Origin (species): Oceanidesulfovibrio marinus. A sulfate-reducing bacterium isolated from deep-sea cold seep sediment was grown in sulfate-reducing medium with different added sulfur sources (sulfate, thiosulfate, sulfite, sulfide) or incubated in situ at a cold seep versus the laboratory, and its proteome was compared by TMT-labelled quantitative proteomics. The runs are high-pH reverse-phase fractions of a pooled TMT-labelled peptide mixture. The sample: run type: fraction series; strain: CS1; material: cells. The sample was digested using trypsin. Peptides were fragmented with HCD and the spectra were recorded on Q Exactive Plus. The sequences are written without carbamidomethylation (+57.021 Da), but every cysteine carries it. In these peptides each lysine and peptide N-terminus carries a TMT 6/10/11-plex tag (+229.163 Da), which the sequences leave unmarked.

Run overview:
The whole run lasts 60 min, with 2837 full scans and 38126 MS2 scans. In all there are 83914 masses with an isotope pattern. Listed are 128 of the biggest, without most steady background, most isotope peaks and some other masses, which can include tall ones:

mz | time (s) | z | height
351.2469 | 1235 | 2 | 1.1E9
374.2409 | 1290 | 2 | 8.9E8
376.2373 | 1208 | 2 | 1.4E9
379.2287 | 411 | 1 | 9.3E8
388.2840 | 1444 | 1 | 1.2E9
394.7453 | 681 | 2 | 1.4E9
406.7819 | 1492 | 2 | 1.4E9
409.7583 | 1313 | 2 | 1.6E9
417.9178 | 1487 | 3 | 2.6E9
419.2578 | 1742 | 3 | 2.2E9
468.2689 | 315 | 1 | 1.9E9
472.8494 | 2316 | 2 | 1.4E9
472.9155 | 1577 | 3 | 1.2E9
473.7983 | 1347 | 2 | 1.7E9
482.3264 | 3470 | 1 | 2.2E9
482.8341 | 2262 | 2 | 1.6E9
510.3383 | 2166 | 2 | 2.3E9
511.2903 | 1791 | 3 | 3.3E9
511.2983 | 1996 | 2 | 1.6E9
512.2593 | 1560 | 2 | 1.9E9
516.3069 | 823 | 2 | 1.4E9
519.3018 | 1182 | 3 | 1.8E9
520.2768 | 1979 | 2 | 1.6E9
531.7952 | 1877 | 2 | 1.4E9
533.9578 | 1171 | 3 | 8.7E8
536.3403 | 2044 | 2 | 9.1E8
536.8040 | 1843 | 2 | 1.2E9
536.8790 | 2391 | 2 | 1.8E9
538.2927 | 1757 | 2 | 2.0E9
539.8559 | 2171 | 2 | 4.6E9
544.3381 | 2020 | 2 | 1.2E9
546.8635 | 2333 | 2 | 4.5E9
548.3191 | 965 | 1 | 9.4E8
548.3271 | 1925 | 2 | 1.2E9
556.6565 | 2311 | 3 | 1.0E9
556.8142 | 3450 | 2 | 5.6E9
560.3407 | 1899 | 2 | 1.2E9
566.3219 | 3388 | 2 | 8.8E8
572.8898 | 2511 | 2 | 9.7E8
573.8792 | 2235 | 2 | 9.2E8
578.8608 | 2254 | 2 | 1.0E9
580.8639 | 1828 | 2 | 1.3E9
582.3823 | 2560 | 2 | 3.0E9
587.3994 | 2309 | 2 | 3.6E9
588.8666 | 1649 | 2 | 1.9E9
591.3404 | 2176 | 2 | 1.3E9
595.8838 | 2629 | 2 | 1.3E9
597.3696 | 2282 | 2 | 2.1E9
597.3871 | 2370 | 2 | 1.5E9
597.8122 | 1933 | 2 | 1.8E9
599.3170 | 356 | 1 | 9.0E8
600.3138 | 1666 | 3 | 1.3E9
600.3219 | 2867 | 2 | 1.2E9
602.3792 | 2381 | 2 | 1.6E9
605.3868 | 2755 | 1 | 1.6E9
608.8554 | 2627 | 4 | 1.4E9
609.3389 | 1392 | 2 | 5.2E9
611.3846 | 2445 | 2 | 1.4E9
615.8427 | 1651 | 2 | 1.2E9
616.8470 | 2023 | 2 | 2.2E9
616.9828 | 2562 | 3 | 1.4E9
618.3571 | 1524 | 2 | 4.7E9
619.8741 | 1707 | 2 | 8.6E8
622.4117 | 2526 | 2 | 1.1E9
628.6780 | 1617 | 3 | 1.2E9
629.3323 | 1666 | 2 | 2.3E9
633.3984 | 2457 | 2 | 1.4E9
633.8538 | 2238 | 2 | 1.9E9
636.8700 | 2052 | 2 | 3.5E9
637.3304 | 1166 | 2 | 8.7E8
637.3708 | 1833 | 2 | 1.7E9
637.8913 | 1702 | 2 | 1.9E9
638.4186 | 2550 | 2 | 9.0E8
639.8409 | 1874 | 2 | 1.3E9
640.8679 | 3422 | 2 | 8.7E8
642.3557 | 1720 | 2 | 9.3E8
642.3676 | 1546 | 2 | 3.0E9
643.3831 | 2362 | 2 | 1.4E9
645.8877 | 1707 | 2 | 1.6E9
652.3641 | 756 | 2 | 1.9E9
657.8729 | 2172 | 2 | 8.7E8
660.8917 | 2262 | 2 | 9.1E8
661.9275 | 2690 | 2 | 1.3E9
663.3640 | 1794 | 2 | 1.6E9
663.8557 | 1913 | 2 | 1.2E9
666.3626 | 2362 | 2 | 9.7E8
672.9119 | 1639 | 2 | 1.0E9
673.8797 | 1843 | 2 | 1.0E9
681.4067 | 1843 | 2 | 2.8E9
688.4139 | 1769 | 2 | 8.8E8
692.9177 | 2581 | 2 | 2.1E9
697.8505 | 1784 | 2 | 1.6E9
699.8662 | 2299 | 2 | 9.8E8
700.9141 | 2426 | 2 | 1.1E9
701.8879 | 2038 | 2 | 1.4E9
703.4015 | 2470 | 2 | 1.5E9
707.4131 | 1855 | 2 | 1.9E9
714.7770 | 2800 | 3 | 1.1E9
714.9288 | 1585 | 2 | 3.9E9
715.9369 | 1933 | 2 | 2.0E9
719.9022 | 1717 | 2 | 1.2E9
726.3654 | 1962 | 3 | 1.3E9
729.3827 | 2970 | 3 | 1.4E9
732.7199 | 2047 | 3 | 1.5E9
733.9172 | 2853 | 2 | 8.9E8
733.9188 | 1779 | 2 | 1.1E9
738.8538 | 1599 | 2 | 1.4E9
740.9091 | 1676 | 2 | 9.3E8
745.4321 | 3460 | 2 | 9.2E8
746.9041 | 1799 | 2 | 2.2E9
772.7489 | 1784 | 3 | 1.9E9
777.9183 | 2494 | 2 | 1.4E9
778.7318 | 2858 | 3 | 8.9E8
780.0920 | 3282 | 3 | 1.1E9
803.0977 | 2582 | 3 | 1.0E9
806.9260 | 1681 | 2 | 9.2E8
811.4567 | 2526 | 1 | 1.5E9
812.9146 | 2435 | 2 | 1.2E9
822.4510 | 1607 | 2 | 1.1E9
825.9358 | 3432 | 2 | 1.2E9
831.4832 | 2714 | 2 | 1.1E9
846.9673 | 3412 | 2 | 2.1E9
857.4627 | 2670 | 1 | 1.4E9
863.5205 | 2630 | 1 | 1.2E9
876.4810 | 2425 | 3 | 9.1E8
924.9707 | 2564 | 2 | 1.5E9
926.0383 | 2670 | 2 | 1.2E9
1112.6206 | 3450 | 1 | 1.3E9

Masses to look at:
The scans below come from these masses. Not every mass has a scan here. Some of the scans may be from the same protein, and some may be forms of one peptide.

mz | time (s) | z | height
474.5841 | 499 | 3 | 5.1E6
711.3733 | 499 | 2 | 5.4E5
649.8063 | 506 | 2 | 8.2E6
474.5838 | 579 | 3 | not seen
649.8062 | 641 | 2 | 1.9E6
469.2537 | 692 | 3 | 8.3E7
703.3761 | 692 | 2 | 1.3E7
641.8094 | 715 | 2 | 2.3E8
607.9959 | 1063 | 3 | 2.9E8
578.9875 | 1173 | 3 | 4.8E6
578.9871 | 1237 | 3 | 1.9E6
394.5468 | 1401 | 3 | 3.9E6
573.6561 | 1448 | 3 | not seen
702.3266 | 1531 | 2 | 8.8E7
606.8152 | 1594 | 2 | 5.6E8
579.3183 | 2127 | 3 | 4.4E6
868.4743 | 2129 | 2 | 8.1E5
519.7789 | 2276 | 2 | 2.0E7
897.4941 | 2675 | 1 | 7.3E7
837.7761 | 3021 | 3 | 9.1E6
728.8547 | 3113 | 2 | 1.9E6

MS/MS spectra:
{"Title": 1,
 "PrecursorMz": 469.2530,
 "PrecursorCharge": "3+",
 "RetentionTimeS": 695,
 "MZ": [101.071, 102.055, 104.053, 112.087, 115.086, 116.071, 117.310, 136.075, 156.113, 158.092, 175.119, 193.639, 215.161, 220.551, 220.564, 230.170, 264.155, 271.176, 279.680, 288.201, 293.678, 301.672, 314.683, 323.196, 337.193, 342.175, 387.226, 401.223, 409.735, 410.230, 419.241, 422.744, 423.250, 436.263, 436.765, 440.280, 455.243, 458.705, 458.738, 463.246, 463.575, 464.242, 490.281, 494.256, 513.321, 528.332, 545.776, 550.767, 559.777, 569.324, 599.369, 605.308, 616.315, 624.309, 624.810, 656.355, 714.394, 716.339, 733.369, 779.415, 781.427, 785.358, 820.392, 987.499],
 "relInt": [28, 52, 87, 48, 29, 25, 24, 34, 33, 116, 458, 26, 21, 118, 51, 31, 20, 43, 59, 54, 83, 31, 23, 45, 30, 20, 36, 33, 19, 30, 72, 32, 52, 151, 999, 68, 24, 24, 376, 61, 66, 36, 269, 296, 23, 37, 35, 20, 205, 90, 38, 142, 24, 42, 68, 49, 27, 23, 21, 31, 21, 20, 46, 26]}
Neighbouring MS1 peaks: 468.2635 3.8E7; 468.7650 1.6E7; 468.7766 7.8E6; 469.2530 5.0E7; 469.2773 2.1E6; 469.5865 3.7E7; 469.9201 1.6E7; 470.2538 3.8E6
Assigned peaks:
m/z 101.071: imm. Q
m/z 102.055: imm. E
m/z 104.053: imm. M
m/z 112.087: imm. R-NH3
m/z 158.092: y1-NH3
m/z 175.119: y1
m/z 193.639: b1++
m/z 230.170: whole tag
m/z 271.176: y2-NH3
m/z 288.201: y2
m/z 293.678: b3++
m/z 337.193: b4++
m/z 401.223: b5++
m/z 419.241: y3
m/z 440.280: b2-NH3
m/z 458.738: b6++
m/z 463.246: precursor-H2O+++
m/z 463.575: precursor-NH3+++
m/z 490.281: y4
m/z 494.256: b7++
m/z 550.767: b8-H2O++
m/z 559.777: b8++
m/z 569.324: b3-NH3
m/z 605.308: y5
m/z 616.315: b9++
m/z 656.355: b4-NH3
m/z 716.339: y6-NH3
m/z 733.369: y6
m/z 820.392: y7
m/z 987.499: b7
Peptide matches:
- RAESQDAMLR, probability 0.99

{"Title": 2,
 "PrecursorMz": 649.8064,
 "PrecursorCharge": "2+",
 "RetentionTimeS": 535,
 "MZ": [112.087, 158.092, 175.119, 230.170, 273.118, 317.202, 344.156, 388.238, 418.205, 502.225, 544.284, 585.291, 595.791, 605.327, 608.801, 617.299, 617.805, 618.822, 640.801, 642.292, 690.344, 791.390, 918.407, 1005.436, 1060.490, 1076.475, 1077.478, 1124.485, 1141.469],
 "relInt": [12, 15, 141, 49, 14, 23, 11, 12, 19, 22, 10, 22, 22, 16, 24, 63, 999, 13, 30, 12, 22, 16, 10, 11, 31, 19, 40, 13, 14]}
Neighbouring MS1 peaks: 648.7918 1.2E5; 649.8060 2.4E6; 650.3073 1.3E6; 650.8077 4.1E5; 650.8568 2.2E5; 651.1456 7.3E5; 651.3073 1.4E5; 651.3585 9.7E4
Assigned peaks:
m/z 112.087: imm. R-NH3
m/z 158.092: y1-NH3
m/z 175.119: y1
m/z 230.170: whole tag
m/z 273.118: y2-NH3
m/z 317.202: b1
m/z 344.156: y3-NH3
m/z 388.238: b2
m/z 617.805: precursor-CH4SO++
m/z 640.801: precursor-H2O++
m/z 690.344: b5
m/z 791.390: b6
m/z 918.407: y9-CH4SO
m/z 1060.490: b9-CH4SO
m/z 1124.485: b9
Peptide matches:
- SACAATM[Oxidation]ADR, probability 0.99

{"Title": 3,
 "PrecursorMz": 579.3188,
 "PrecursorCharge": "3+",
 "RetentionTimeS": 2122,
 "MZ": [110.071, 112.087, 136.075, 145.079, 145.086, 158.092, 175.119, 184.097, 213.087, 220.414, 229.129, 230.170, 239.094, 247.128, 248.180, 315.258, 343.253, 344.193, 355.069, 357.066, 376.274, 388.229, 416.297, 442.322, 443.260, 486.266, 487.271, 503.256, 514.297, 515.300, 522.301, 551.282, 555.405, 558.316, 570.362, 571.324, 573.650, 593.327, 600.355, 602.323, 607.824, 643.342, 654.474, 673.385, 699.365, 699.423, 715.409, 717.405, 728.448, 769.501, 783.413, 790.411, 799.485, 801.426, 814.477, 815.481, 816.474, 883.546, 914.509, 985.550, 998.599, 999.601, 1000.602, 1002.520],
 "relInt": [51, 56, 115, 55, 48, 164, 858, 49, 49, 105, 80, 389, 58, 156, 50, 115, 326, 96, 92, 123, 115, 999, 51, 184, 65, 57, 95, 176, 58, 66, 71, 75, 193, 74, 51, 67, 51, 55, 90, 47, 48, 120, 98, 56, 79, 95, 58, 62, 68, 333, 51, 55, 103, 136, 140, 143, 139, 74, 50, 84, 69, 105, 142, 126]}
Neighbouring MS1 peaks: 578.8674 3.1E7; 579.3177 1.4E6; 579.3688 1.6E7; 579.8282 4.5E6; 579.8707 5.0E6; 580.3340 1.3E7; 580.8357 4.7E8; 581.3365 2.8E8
Assigned peaks:
m/z 112.087: imm. R-NH3
m/z 136.075: imm. Y
m/z 158.092: y1-NH3
m/z 175.119: y1
m/z 230.170: whole tag
m/z 522.301: y4
m/z 551.282: b7++
m/z 570.362: b3
m/z 607.824: b8++
m/z 643.342: b9++
Peptide matches:
- RPSLEECLAYLR, probability 0.90

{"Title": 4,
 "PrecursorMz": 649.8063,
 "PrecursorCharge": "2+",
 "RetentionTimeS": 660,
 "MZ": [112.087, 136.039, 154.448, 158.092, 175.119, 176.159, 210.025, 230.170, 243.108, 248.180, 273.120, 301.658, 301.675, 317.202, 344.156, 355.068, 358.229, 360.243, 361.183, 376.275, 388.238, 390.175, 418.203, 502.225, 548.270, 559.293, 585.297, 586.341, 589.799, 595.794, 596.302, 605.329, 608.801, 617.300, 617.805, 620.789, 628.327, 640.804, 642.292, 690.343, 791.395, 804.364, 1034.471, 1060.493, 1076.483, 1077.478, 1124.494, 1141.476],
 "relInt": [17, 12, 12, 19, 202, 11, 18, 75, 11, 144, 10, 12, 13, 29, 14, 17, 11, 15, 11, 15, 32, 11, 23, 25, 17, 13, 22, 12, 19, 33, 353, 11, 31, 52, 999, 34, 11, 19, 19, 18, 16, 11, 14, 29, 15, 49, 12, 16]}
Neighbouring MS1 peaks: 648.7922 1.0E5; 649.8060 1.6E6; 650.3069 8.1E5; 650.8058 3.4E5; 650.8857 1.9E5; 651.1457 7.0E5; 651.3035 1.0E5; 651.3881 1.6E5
The same precursor as scan 2, but 2 min later. Shared peaks include scan 2's b1, b2, b5, b6, b9 and y1.
Assigned peaks:
m/z 112.087: imm. R-NH3
m/z 158.092: y1-NH3
m/z 175.119: y1
m/z 230.170: whole tag
m/z 273.120: y2-NH3
m/z 317.202: b1
m/z 344.156: y3-NH3
m/z 360.243: a2
m/z 361.183: y3
m/z 388.238: b2
m/z 548.270: b3
m/z 617.805: precursor-CH4SO++
m/z 640.804: precursor-H2O++
m/z 690.343: b5
m/z 791.395: b6
m/z 1060.493: b9-CH4SO
m/z 1124.494: b9
Peptide matches:
- SACAATM[Oxidation]ADR, probability 0.99

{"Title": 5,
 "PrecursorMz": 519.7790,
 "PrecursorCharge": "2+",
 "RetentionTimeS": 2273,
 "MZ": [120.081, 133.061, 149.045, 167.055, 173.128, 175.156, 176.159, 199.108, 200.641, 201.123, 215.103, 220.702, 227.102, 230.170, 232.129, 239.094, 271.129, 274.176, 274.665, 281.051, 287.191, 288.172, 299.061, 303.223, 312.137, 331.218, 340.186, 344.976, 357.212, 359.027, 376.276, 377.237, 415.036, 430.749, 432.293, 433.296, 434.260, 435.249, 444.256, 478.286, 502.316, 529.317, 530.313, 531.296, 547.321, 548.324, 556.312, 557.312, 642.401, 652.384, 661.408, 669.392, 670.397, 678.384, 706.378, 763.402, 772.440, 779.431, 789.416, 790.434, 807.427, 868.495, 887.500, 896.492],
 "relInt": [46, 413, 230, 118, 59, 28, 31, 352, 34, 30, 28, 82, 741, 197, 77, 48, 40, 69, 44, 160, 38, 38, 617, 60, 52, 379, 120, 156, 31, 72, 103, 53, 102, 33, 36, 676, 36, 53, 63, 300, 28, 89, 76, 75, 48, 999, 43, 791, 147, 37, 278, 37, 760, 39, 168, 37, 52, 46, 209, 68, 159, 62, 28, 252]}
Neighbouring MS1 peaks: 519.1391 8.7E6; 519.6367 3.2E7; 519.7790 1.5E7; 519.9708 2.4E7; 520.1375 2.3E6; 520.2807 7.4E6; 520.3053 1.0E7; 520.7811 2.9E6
Assigned peaks:
m/z 120.081: imm. F
m/z 133.061: y1
m/z 215.103: y2-NH3
m/z 230.170: whole tag
m/z 232.129: y2
m/z 377.237: b1
m/z 478.286: b2
m/z 678.384: a4
m/z 706.378: b4
m/z 779.431: a5
m/z 789.416: b5-H2O
m/z 807.427: b5
Peptide matches:
- FTPMTVN, probability 0.55

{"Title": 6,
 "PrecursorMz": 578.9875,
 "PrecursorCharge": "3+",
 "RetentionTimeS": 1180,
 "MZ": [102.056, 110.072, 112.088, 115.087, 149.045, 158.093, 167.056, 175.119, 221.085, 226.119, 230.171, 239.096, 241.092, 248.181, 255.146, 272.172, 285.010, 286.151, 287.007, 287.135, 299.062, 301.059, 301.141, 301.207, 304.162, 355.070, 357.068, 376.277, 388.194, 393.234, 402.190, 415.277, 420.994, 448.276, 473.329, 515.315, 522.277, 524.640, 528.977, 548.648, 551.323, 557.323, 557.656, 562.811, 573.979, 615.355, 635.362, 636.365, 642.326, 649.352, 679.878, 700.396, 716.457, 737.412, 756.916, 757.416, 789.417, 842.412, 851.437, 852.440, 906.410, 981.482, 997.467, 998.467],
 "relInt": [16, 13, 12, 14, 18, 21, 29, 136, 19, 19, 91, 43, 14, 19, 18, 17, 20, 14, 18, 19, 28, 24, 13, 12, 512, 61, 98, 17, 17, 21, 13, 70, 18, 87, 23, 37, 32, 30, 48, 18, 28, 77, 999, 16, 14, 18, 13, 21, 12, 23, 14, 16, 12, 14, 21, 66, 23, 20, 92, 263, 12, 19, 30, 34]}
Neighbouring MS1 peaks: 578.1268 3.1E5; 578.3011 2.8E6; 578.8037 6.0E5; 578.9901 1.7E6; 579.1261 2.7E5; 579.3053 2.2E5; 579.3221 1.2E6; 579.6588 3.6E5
Assigned peaks:
m/z 102.056: imm. E
m/z 112.088: imm. R-NH3
m/z 158.093: y1-NH3
m/z 175.119: y1
m/z 230.171: whole tag
m/z 255.146: y2-NH3
m/z 272.172: y2
m/z 415.277: y5++
m/z 515.315: y7++
m/z 557.656: precursor-CH4SO+++
m/z 615.355: y9++
m/z 642.326: b4-CH4SO
m/z 679.878: y10++
m/z 716.457: y4
m/z 842.412: b6-CH4SO
m/z 906.410: b6
Peptide matches:
- M[Oxidation]EAEAEISKPR, probability 0.90

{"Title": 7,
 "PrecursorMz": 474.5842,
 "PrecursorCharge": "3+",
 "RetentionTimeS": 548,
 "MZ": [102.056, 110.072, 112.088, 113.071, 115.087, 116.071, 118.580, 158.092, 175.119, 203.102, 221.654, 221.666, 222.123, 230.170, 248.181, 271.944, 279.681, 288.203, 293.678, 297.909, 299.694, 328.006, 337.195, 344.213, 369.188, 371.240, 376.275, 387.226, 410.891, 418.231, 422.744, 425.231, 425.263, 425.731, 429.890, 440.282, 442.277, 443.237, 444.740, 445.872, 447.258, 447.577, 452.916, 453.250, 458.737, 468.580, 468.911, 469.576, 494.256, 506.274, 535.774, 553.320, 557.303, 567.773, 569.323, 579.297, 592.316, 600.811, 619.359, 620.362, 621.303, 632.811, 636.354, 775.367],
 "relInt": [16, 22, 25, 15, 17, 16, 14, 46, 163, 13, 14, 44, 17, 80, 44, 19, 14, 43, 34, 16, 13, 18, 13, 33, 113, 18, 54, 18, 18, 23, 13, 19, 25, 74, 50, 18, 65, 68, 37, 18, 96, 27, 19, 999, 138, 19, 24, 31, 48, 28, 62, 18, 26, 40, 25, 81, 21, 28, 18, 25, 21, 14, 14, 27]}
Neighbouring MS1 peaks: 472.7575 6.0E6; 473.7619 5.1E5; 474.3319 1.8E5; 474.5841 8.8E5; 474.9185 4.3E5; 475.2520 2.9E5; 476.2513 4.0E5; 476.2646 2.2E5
Compared with scan 1, this peptide measures about 15.99 Da heavier. The peaks in common include that scan's b3++, b4++, b6++, b7++, y1 and y2. Moved by the same mass, divided by the ion's charge: scan 1's b8++ to 567.773, y4 to 506.274, y5 to 621.303.
Assigned peaks:
m/z 102.056: imm. E
m/z 112.088: imm. R-NH3
m/z 158.092: y1-NH3
m/z 175.119: y1
m/z 230.170: whole tag
m/z 288.203: y2
m/z 293.678: b3++
m/z 337.195: b4++
m/z 371.240: y3-CH4SO
m/z 440.282: b2-NH3
m/z 442.277: y4-CH4SO
m/z 453.250: precursor-CH4SO+++
m/z 458.737: b6++
m/z 468.580: precursor-H2O+++
m/z 468.911: precursor-NH3+++
m/z 494.256: b7++
m/z 506.274: y4
m/z 557.303: y5-CH4SO
m/z 567.773: b8++
m/z 569.323: b3-NH3
m/z 621.303: y5
Peptide matches:
- RAESQDAM[Oxidation]LR, probability 0.99

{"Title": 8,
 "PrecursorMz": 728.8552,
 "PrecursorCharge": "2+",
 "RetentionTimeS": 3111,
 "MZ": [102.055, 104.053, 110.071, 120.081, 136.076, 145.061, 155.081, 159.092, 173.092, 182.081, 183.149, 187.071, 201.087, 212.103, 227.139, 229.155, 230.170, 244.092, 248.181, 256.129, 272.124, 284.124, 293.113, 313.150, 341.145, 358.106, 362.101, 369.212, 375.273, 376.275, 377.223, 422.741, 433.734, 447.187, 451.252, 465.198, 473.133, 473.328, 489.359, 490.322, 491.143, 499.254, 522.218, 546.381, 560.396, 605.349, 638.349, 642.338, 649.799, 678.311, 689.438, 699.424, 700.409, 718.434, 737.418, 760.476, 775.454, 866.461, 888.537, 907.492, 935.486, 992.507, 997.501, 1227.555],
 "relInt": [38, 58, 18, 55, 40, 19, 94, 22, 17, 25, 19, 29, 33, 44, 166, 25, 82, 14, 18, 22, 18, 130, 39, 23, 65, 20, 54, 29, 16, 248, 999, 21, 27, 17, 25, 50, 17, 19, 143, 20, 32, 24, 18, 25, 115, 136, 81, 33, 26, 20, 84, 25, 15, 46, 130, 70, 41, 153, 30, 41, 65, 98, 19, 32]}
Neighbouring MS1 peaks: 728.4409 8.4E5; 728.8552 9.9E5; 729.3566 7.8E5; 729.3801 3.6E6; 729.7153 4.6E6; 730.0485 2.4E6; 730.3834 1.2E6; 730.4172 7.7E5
Assigned peaks:
m/z 102.055: imm. E
m/z 120.081: imm. F
m/z 136.076: imm. Y
m/z 182.081: y1
m/z 230.170: whole tag
m/z 293.113: y2-H2O
m/z 447.187: y4-H2O
m/z 465.198: y4
m/z 490.322: b2
m/z 522.218: y5
m/z 605.349: b3
m/z 718.434: b4
m/z 775.454: b5
m/z 907.492: a6
m/z 935.486: b6
m/z 992.507: b7
Peptide matches:
- FLDIGCGPGEY, probability 0.99

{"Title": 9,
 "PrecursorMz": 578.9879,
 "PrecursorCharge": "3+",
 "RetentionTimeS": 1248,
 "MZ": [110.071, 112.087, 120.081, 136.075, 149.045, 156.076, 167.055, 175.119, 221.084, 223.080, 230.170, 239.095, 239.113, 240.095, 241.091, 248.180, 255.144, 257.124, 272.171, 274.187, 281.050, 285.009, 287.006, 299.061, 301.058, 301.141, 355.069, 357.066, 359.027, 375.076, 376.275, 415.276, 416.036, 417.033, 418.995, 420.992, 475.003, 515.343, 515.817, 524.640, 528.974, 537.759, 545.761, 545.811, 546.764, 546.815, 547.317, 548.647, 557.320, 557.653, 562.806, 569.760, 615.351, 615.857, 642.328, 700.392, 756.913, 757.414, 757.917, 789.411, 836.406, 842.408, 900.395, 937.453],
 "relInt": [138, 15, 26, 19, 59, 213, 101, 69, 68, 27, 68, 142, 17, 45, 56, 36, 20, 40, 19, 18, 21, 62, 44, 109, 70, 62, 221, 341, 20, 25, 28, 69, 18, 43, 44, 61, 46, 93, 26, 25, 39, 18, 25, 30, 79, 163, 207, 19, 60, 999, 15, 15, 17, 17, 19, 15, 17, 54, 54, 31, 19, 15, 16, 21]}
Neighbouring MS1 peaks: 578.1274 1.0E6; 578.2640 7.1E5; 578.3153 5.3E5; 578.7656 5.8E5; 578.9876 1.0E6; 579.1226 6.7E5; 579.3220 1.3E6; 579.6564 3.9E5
Same precursor as scan 6. Recurring here: scan 6's y1, y2, y5++ and y9++.
Assigned peaks:
m/z 112.087: imm. R-NH3
m/z 175.119: y1
m/z 230.170: whole tag
m/z 255.144: y2-NH3
m/z 272.171: y2
m/z 415.276: y5++
m/z 557.653: precursor-CH4SO+++
m/z 615.351: y9++
m/z 615.857: y9++ isotope
m/z 642.328: b4-CH4SO
m/z 842.408: b6-CH4SO
Peptide matches:
- M[Oxidation]EAEAEISKPR, probability 0.90

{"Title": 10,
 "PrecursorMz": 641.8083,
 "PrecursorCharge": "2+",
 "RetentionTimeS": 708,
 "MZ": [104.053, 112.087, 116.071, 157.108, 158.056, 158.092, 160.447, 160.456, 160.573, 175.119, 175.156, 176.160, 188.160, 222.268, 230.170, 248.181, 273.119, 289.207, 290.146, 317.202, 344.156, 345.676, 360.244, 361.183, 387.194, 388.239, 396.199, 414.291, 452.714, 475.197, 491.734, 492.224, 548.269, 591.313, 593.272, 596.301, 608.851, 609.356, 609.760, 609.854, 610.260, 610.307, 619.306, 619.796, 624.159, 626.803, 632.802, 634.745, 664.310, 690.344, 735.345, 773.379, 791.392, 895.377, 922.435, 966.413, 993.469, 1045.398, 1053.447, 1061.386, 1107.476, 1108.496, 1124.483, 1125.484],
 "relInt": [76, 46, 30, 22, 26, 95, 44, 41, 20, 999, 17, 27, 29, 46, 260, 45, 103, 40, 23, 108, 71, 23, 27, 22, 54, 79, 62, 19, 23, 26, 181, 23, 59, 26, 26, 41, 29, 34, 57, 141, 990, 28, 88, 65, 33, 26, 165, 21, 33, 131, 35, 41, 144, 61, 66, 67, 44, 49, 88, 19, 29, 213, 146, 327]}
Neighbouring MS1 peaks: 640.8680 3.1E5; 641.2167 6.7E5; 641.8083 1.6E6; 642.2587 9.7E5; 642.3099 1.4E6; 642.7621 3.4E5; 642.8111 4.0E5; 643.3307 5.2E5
Compared with scan 4, this peptide measures about 16.00 Da lighter. Recurring here: scan 4's b1, b2, b3, b5, b6, y1 and y3. Moved by the same mass: that scan's b9 to 1108.496.
Assigned peaks:
m/z 104.053: imm. M
m/z 112.087: imm. R-NH3
m/z 157.108: y1-H2O
m/z 158.092: y1-NH3
m/z 175.119: y1
m/z 230.170: whole tag
m/z 273.119: y2-NH3
m/z 289.207: a1
m/z 290.146: y2
m/z 317.202: b1
m/z 344.156: y3-NH3
m/z 360.244: a2
m/z 361.183: y3
m/z 388.239: b2
m/z 475.197: y4-NH3
m/z 492.224: y4
m/z 548.269: b3
m/z 591.313: a4
m/z 593.272: y5
m/z 619.306: b4
m/z 632.802: precursor-H2O++
m/z 664.310: y6
m/z 690.344: b5
m/z 735.345: y7
m/z 773.379: b6-H2O
m/z 791.392: b6
m/z 895.377: y8
m/z 922.435: b7
m/z 966.413: y9
m/z 993.469: b8
m/z 1108.496: b9
Peptide matches:
- SACAATMADR, probability 0.99

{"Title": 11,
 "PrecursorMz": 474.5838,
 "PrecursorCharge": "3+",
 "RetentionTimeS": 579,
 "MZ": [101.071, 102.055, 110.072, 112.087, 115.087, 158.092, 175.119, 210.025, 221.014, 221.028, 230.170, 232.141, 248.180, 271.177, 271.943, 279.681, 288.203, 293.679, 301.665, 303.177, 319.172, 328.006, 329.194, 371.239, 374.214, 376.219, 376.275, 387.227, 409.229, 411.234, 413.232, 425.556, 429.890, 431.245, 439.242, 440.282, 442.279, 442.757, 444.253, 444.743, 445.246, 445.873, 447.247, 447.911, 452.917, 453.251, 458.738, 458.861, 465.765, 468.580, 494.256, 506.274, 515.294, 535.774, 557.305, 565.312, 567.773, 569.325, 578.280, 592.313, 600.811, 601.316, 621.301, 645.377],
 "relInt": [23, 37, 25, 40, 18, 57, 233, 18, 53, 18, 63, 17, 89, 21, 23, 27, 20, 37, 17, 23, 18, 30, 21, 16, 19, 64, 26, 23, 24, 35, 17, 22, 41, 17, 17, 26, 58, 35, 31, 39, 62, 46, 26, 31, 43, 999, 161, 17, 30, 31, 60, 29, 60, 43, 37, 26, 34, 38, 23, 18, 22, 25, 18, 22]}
The same precursor as scan 7. Recurring here: that scan's b3++, b6++, b7++, b8++, y1, y2, y4 and y5.
Assigned peaks:
m/z 101.071: imm. Q
m/z 102.055: imm. E
m/z 112.087: imm. R-NH3
m/z 158.092: y1-NH3
m/z 175.119: y1
m/z 230.170: whole tag
m/z 271.177: y2-NH3
m/z 288.203: y2
m/z 293.679: b3++
m/z 371.239: y3-CH4SO
m/z 440.282: b2-NH3
m/z 442.279: y4-CH4SO
m/z 453.251: precursor-CH4SO+++
m/z 458.738: b6++
m/z 468.580: precursor-H2O+++
m/z 494.256: b7++
m/z 506.274: y4
m/z 557.305: y5-CH4SO
m/z 567.773: b8++
m/z 569.325: b3-NH3
m/z 621.301: y5
Peptide matches:
- RAESQDAM[Oxidation]LR, probability 0.99

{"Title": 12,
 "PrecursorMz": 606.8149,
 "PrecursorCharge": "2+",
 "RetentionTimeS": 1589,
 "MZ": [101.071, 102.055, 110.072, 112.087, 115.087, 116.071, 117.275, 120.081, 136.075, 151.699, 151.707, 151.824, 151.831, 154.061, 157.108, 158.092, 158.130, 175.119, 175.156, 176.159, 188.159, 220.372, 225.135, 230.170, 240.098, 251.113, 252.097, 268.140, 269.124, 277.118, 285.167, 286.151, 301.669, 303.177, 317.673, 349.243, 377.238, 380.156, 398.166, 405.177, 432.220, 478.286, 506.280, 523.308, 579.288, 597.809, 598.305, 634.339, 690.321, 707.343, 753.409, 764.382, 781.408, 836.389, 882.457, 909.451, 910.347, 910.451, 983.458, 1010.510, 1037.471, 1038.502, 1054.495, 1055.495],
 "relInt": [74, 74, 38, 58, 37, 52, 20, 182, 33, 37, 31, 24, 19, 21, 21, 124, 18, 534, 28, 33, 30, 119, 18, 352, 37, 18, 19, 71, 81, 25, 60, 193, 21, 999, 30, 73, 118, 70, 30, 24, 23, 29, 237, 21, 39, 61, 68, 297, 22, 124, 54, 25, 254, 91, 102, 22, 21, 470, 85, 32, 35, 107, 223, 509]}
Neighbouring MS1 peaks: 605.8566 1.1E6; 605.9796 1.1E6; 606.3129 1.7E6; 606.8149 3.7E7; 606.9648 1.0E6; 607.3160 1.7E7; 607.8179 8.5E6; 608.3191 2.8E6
Assigned peaks:
m/z 101.071: imm. Q
m/z 102.055: imm. E
m/z 112.087: imm. R-NH3
m/z 120.081: imm. F
m/z 157.108: y1-H2O
m/z 158.092: y1-NH3
m/z 175.119: y1
m/z 230.170: whole tag
m/z 277.118: int. FE
m/z 285.167: y2-H2O
m/z 286.151: y2-NH3
m/z 303.177: y2
m/z 349.243: a1
m/z 377.238: b1
m/z 405.177: int. EQF
m/z 432.220: y3
m/z 478.286: a2
m/z 506.280: b2
m/z 579.288: y4
m/z 597.809: precursor-H2O++
m/z 598.305: precursor-NH3++
m/z 634.339: b3
m/z 690.321: y5-NH3
m/z 707.343: y5
m/z 753.409: a4
m/z 764.382: b4-NH3
m/z 781.408: b4
m/z 836.389: y6
m/z 882.457: a5
m/z 910.451: b5
m/z 1010.510: a6
m/z 1038.502: b6
Peptide matches:
- FEQFEQR, probability 0.99

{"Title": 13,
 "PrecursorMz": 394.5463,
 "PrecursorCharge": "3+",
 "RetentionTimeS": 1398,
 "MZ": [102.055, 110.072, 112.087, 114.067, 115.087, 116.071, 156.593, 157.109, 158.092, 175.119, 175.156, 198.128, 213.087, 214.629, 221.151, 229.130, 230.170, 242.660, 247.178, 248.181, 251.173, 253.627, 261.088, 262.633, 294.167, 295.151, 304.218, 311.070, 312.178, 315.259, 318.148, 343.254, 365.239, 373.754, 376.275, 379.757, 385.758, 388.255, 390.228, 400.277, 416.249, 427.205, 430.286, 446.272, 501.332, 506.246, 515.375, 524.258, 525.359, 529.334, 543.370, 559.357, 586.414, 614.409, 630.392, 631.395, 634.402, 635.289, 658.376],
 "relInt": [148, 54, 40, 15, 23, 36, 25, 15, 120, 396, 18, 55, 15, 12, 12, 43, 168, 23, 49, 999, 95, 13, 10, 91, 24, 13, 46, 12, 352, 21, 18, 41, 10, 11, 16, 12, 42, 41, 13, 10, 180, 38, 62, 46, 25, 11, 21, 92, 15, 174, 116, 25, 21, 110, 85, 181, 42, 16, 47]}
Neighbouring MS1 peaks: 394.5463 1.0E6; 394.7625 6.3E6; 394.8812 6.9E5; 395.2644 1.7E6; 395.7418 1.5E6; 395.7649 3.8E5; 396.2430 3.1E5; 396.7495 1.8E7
Assigned peaks:
m/z 102.055: imm. E
m/z 110.072: imm. H
m/z 112.087: imm. R-NH3
m/z 156.593: y2++
m/z 157.109: y1-H2O
m/z 158.092: y1-NH3
m/z 175.119: y1
m/z 213.087: int. PD
m/z 230.170: whole tag
m/z 253.627: y4-H2O++
m/z 262.633: y4++
m/z 294.167: y2-H2O
m/z 295.151: y2-NH3
m/z 312.178: y2
m/z 318.148: y5-H2O++
m/z 388.255: a1
m/z 416.249: b1
m/z 427.205: y3
m/z 506.246: y4-H2O
m/z 524.258: y4
m/z 529.334: b2
m/z 635.289: y5-H2O
m/z 658.376: b3
Peptide matches:
- WLEPDHR, probability 0.99

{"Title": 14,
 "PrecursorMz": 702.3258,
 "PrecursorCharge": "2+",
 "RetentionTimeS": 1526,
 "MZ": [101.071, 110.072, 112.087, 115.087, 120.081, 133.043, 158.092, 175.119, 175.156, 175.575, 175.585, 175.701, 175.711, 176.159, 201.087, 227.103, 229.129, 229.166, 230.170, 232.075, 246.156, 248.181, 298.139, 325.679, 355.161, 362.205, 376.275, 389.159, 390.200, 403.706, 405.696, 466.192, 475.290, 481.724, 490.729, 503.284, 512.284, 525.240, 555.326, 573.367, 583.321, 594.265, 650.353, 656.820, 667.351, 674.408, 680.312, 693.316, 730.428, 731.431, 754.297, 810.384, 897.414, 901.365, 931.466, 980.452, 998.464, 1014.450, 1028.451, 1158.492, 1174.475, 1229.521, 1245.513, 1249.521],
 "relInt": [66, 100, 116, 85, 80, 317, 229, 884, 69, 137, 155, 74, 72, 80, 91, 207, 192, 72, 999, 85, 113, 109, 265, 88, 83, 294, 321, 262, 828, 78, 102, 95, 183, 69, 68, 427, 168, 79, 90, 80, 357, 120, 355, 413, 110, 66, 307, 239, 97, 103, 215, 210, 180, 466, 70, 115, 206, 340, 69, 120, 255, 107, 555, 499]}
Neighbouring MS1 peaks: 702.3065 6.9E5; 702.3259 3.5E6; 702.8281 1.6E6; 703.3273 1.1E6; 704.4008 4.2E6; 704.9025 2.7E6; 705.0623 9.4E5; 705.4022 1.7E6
Assigned peaks:
m/z 112.087: imm. R-NH3
m/z 120.081: imm. F
m/z 133.043: imm. C(cam)
m/z 158.092: y1-NH3
m/z 175.119: y1
m/z 229.129: y2-NH3
m/z 230.170: whole tag
m/z 232.075: int. CA
m/z 246.156: y2
m/z 362.205: a1
m/z 389.159: y3-NH3
m/z 390.200: b1
m/z 475.290: a2
m/z 503.284: b2
m/z 594.265: y5
m/z 650.353: b3
m/z 693.316: precursor-H2O++
m/z 754.297: y6
m/z 810.384: b4
m/z 897.414: b5
m/z 901.365: y7
m/z 980.452: b6-H2O
m/z 998.464: b6
m/z 1014.450: y8
m/z 1158.492: b7
m/z 1229.521: b8
Peptide matches:
- CIFCSTCAR, probability 0.99

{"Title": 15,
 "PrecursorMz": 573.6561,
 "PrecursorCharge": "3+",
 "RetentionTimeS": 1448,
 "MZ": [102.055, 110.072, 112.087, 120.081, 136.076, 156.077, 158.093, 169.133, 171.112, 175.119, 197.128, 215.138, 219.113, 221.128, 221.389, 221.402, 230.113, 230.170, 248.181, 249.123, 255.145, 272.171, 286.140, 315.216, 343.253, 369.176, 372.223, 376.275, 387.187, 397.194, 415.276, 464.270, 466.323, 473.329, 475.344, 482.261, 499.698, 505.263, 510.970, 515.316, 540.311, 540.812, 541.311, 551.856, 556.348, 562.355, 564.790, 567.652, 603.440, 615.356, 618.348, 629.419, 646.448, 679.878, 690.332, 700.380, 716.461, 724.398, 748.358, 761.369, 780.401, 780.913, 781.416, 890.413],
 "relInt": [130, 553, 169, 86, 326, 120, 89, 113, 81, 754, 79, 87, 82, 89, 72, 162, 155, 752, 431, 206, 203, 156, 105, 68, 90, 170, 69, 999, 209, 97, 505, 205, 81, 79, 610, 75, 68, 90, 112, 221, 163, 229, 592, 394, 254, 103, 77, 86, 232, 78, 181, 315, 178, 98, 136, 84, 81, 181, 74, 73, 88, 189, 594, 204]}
Against scan 6, the neutral mass is about 15.99 Da lighter. Shared peaks include scan 6's y1, y2, y4, y5++, y7++, y9++ and y10++. Shifted by that mass: scan 6's b6 to 890.413.
Assigned peaks:
m/z 102.055: imm. E
m/z 112.087: imm. R-NH3
m/z 158.093: y1-NH3
m/z 175.119: y1
m/z 230.170: whole tag
m/z 255.145: y2-NH3
m/z 272.171: y2
m/z 315.216: y3++
m/z 415.276: y5++
m/z 515.316: y7++
m/z 567.652: precursor-H2O+++
m/z 615.356: y9++
m/z 679.878: y10++
m/z 690.332: b4
m/z 716.461: y4
m/z 724.398: b9++
m/z 761.369: b5
m/z 890.413: b6
Peptide matches:
- MEAEAEISKPR, probability 0.99

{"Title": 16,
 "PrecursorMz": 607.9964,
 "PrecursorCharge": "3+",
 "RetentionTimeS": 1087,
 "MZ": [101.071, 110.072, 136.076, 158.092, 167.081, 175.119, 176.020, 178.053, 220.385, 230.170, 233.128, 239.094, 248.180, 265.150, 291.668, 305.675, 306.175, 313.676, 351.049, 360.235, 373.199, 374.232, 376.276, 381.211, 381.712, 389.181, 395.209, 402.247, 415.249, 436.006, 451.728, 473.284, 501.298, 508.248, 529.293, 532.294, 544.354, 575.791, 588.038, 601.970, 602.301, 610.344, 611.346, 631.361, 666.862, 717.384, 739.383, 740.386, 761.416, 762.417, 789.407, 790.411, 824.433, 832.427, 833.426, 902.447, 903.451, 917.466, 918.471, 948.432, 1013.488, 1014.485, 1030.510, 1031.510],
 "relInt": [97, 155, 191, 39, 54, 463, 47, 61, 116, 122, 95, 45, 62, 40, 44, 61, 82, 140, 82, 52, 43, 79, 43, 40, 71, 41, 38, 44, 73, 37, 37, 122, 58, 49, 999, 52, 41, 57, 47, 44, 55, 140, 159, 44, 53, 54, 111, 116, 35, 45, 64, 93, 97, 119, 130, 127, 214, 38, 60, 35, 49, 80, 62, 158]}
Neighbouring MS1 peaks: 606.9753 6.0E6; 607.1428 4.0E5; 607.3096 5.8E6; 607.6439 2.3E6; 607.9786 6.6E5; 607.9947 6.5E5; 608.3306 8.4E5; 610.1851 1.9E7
Assigned peaks:
m/z 101.071: imm. Q
m/z 158.092: y1-NH3
m/z 175.119: y1
m/z 230.170: whole tag
m/z 374.232: b2++
m/z 666.862: b7++
m/z 717.384: b8++
m/z 824.433: b10++
Peptide matches:
- KCPSQCITVDR, probability 0.40
Likely also present: AGGNPYQYEHANIR (3+, m/z 606.98): y3 402.247, b3 415.249, y4 473.284, b4 529.293, y5 610.344, y6 739.383, b6 789.407, y7 902.447, b7 917.466, y8 1030.510

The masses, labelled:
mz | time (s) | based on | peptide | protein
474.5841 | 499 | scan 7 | RAESQDAM[Oxidation]LR | pspA
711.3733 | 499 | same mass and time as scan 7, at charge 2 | RAESQDAM[Oxidation]LR | pspA
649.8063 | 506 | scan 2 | SACAATM[Oxidation]ADR | pspA
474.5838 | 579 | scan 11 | RAESQDAM[Oxidation]LR | pspA
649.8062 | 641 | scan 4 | SACAATM[Oxidation]ADR | pspA
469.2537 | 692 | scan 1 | RAESQDAMLR | pspA
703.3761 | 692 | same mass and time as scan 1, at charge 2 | RAESQDAMLR | pspA
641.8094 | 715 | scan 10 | SACAATMADR | pspA
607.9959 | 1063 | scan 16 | KCPSQCITVDR (only a guess) | 4Fe-4S ferredoxin (A0ABX6NA03), if the peptide is right
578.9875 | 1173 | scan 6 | M[Oxidation]EAEAEISKPR | pspA
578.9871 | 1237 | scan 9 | M[Oxidation]EAEAEISKPR | pspA
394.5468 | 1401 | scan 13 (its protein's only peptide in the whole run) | WLEPDHR | Polysaccharide biosynthesis enzyme WcbI domain-containing protein (A0A6P1ZF98) (rests on one peptide)
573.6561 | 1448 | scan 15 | MEAEAEISKPR | pspA
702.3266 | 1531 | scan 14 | CIFCSTCAR | 4Fe-4S ferredoxin (A0ABX6NA03)
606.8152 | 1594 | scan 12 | FEQFEQR | pspA
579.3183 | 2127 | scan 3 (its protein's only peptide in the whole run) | RPSLEECLAYLR | Recombinase family protein (A0ABX6NBQ8) (rests on one peptide)
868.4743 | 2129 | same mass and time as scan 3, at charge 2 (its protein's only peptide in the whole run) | RPSLEECLAYLR | Recombinase family protein (A0ABX6NBQ8) (rests on one peptide)
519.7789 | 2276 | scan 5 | FTPMTVN (uncertain) | 4Fe-4S ferredoxin (A0ABX6NA03), if the peptide is right
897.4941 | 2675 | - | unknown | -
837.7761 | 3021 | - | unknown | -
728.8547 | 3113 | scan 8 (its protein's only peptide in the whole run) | FLDIGCGPGEY | Methyltransferase domain-containing protein (A0ABX6NL84) (rests on one peptide)

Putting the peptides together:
- Scans 1, 2, 4, 6, 7, 9, 10, 11, 12 and 15: 4 peptides of Phage shock protein PspA (pspA, A0ABX6NHK4). These scans cover residues 45-54, 158-174 and 178-188 of its 232 residues.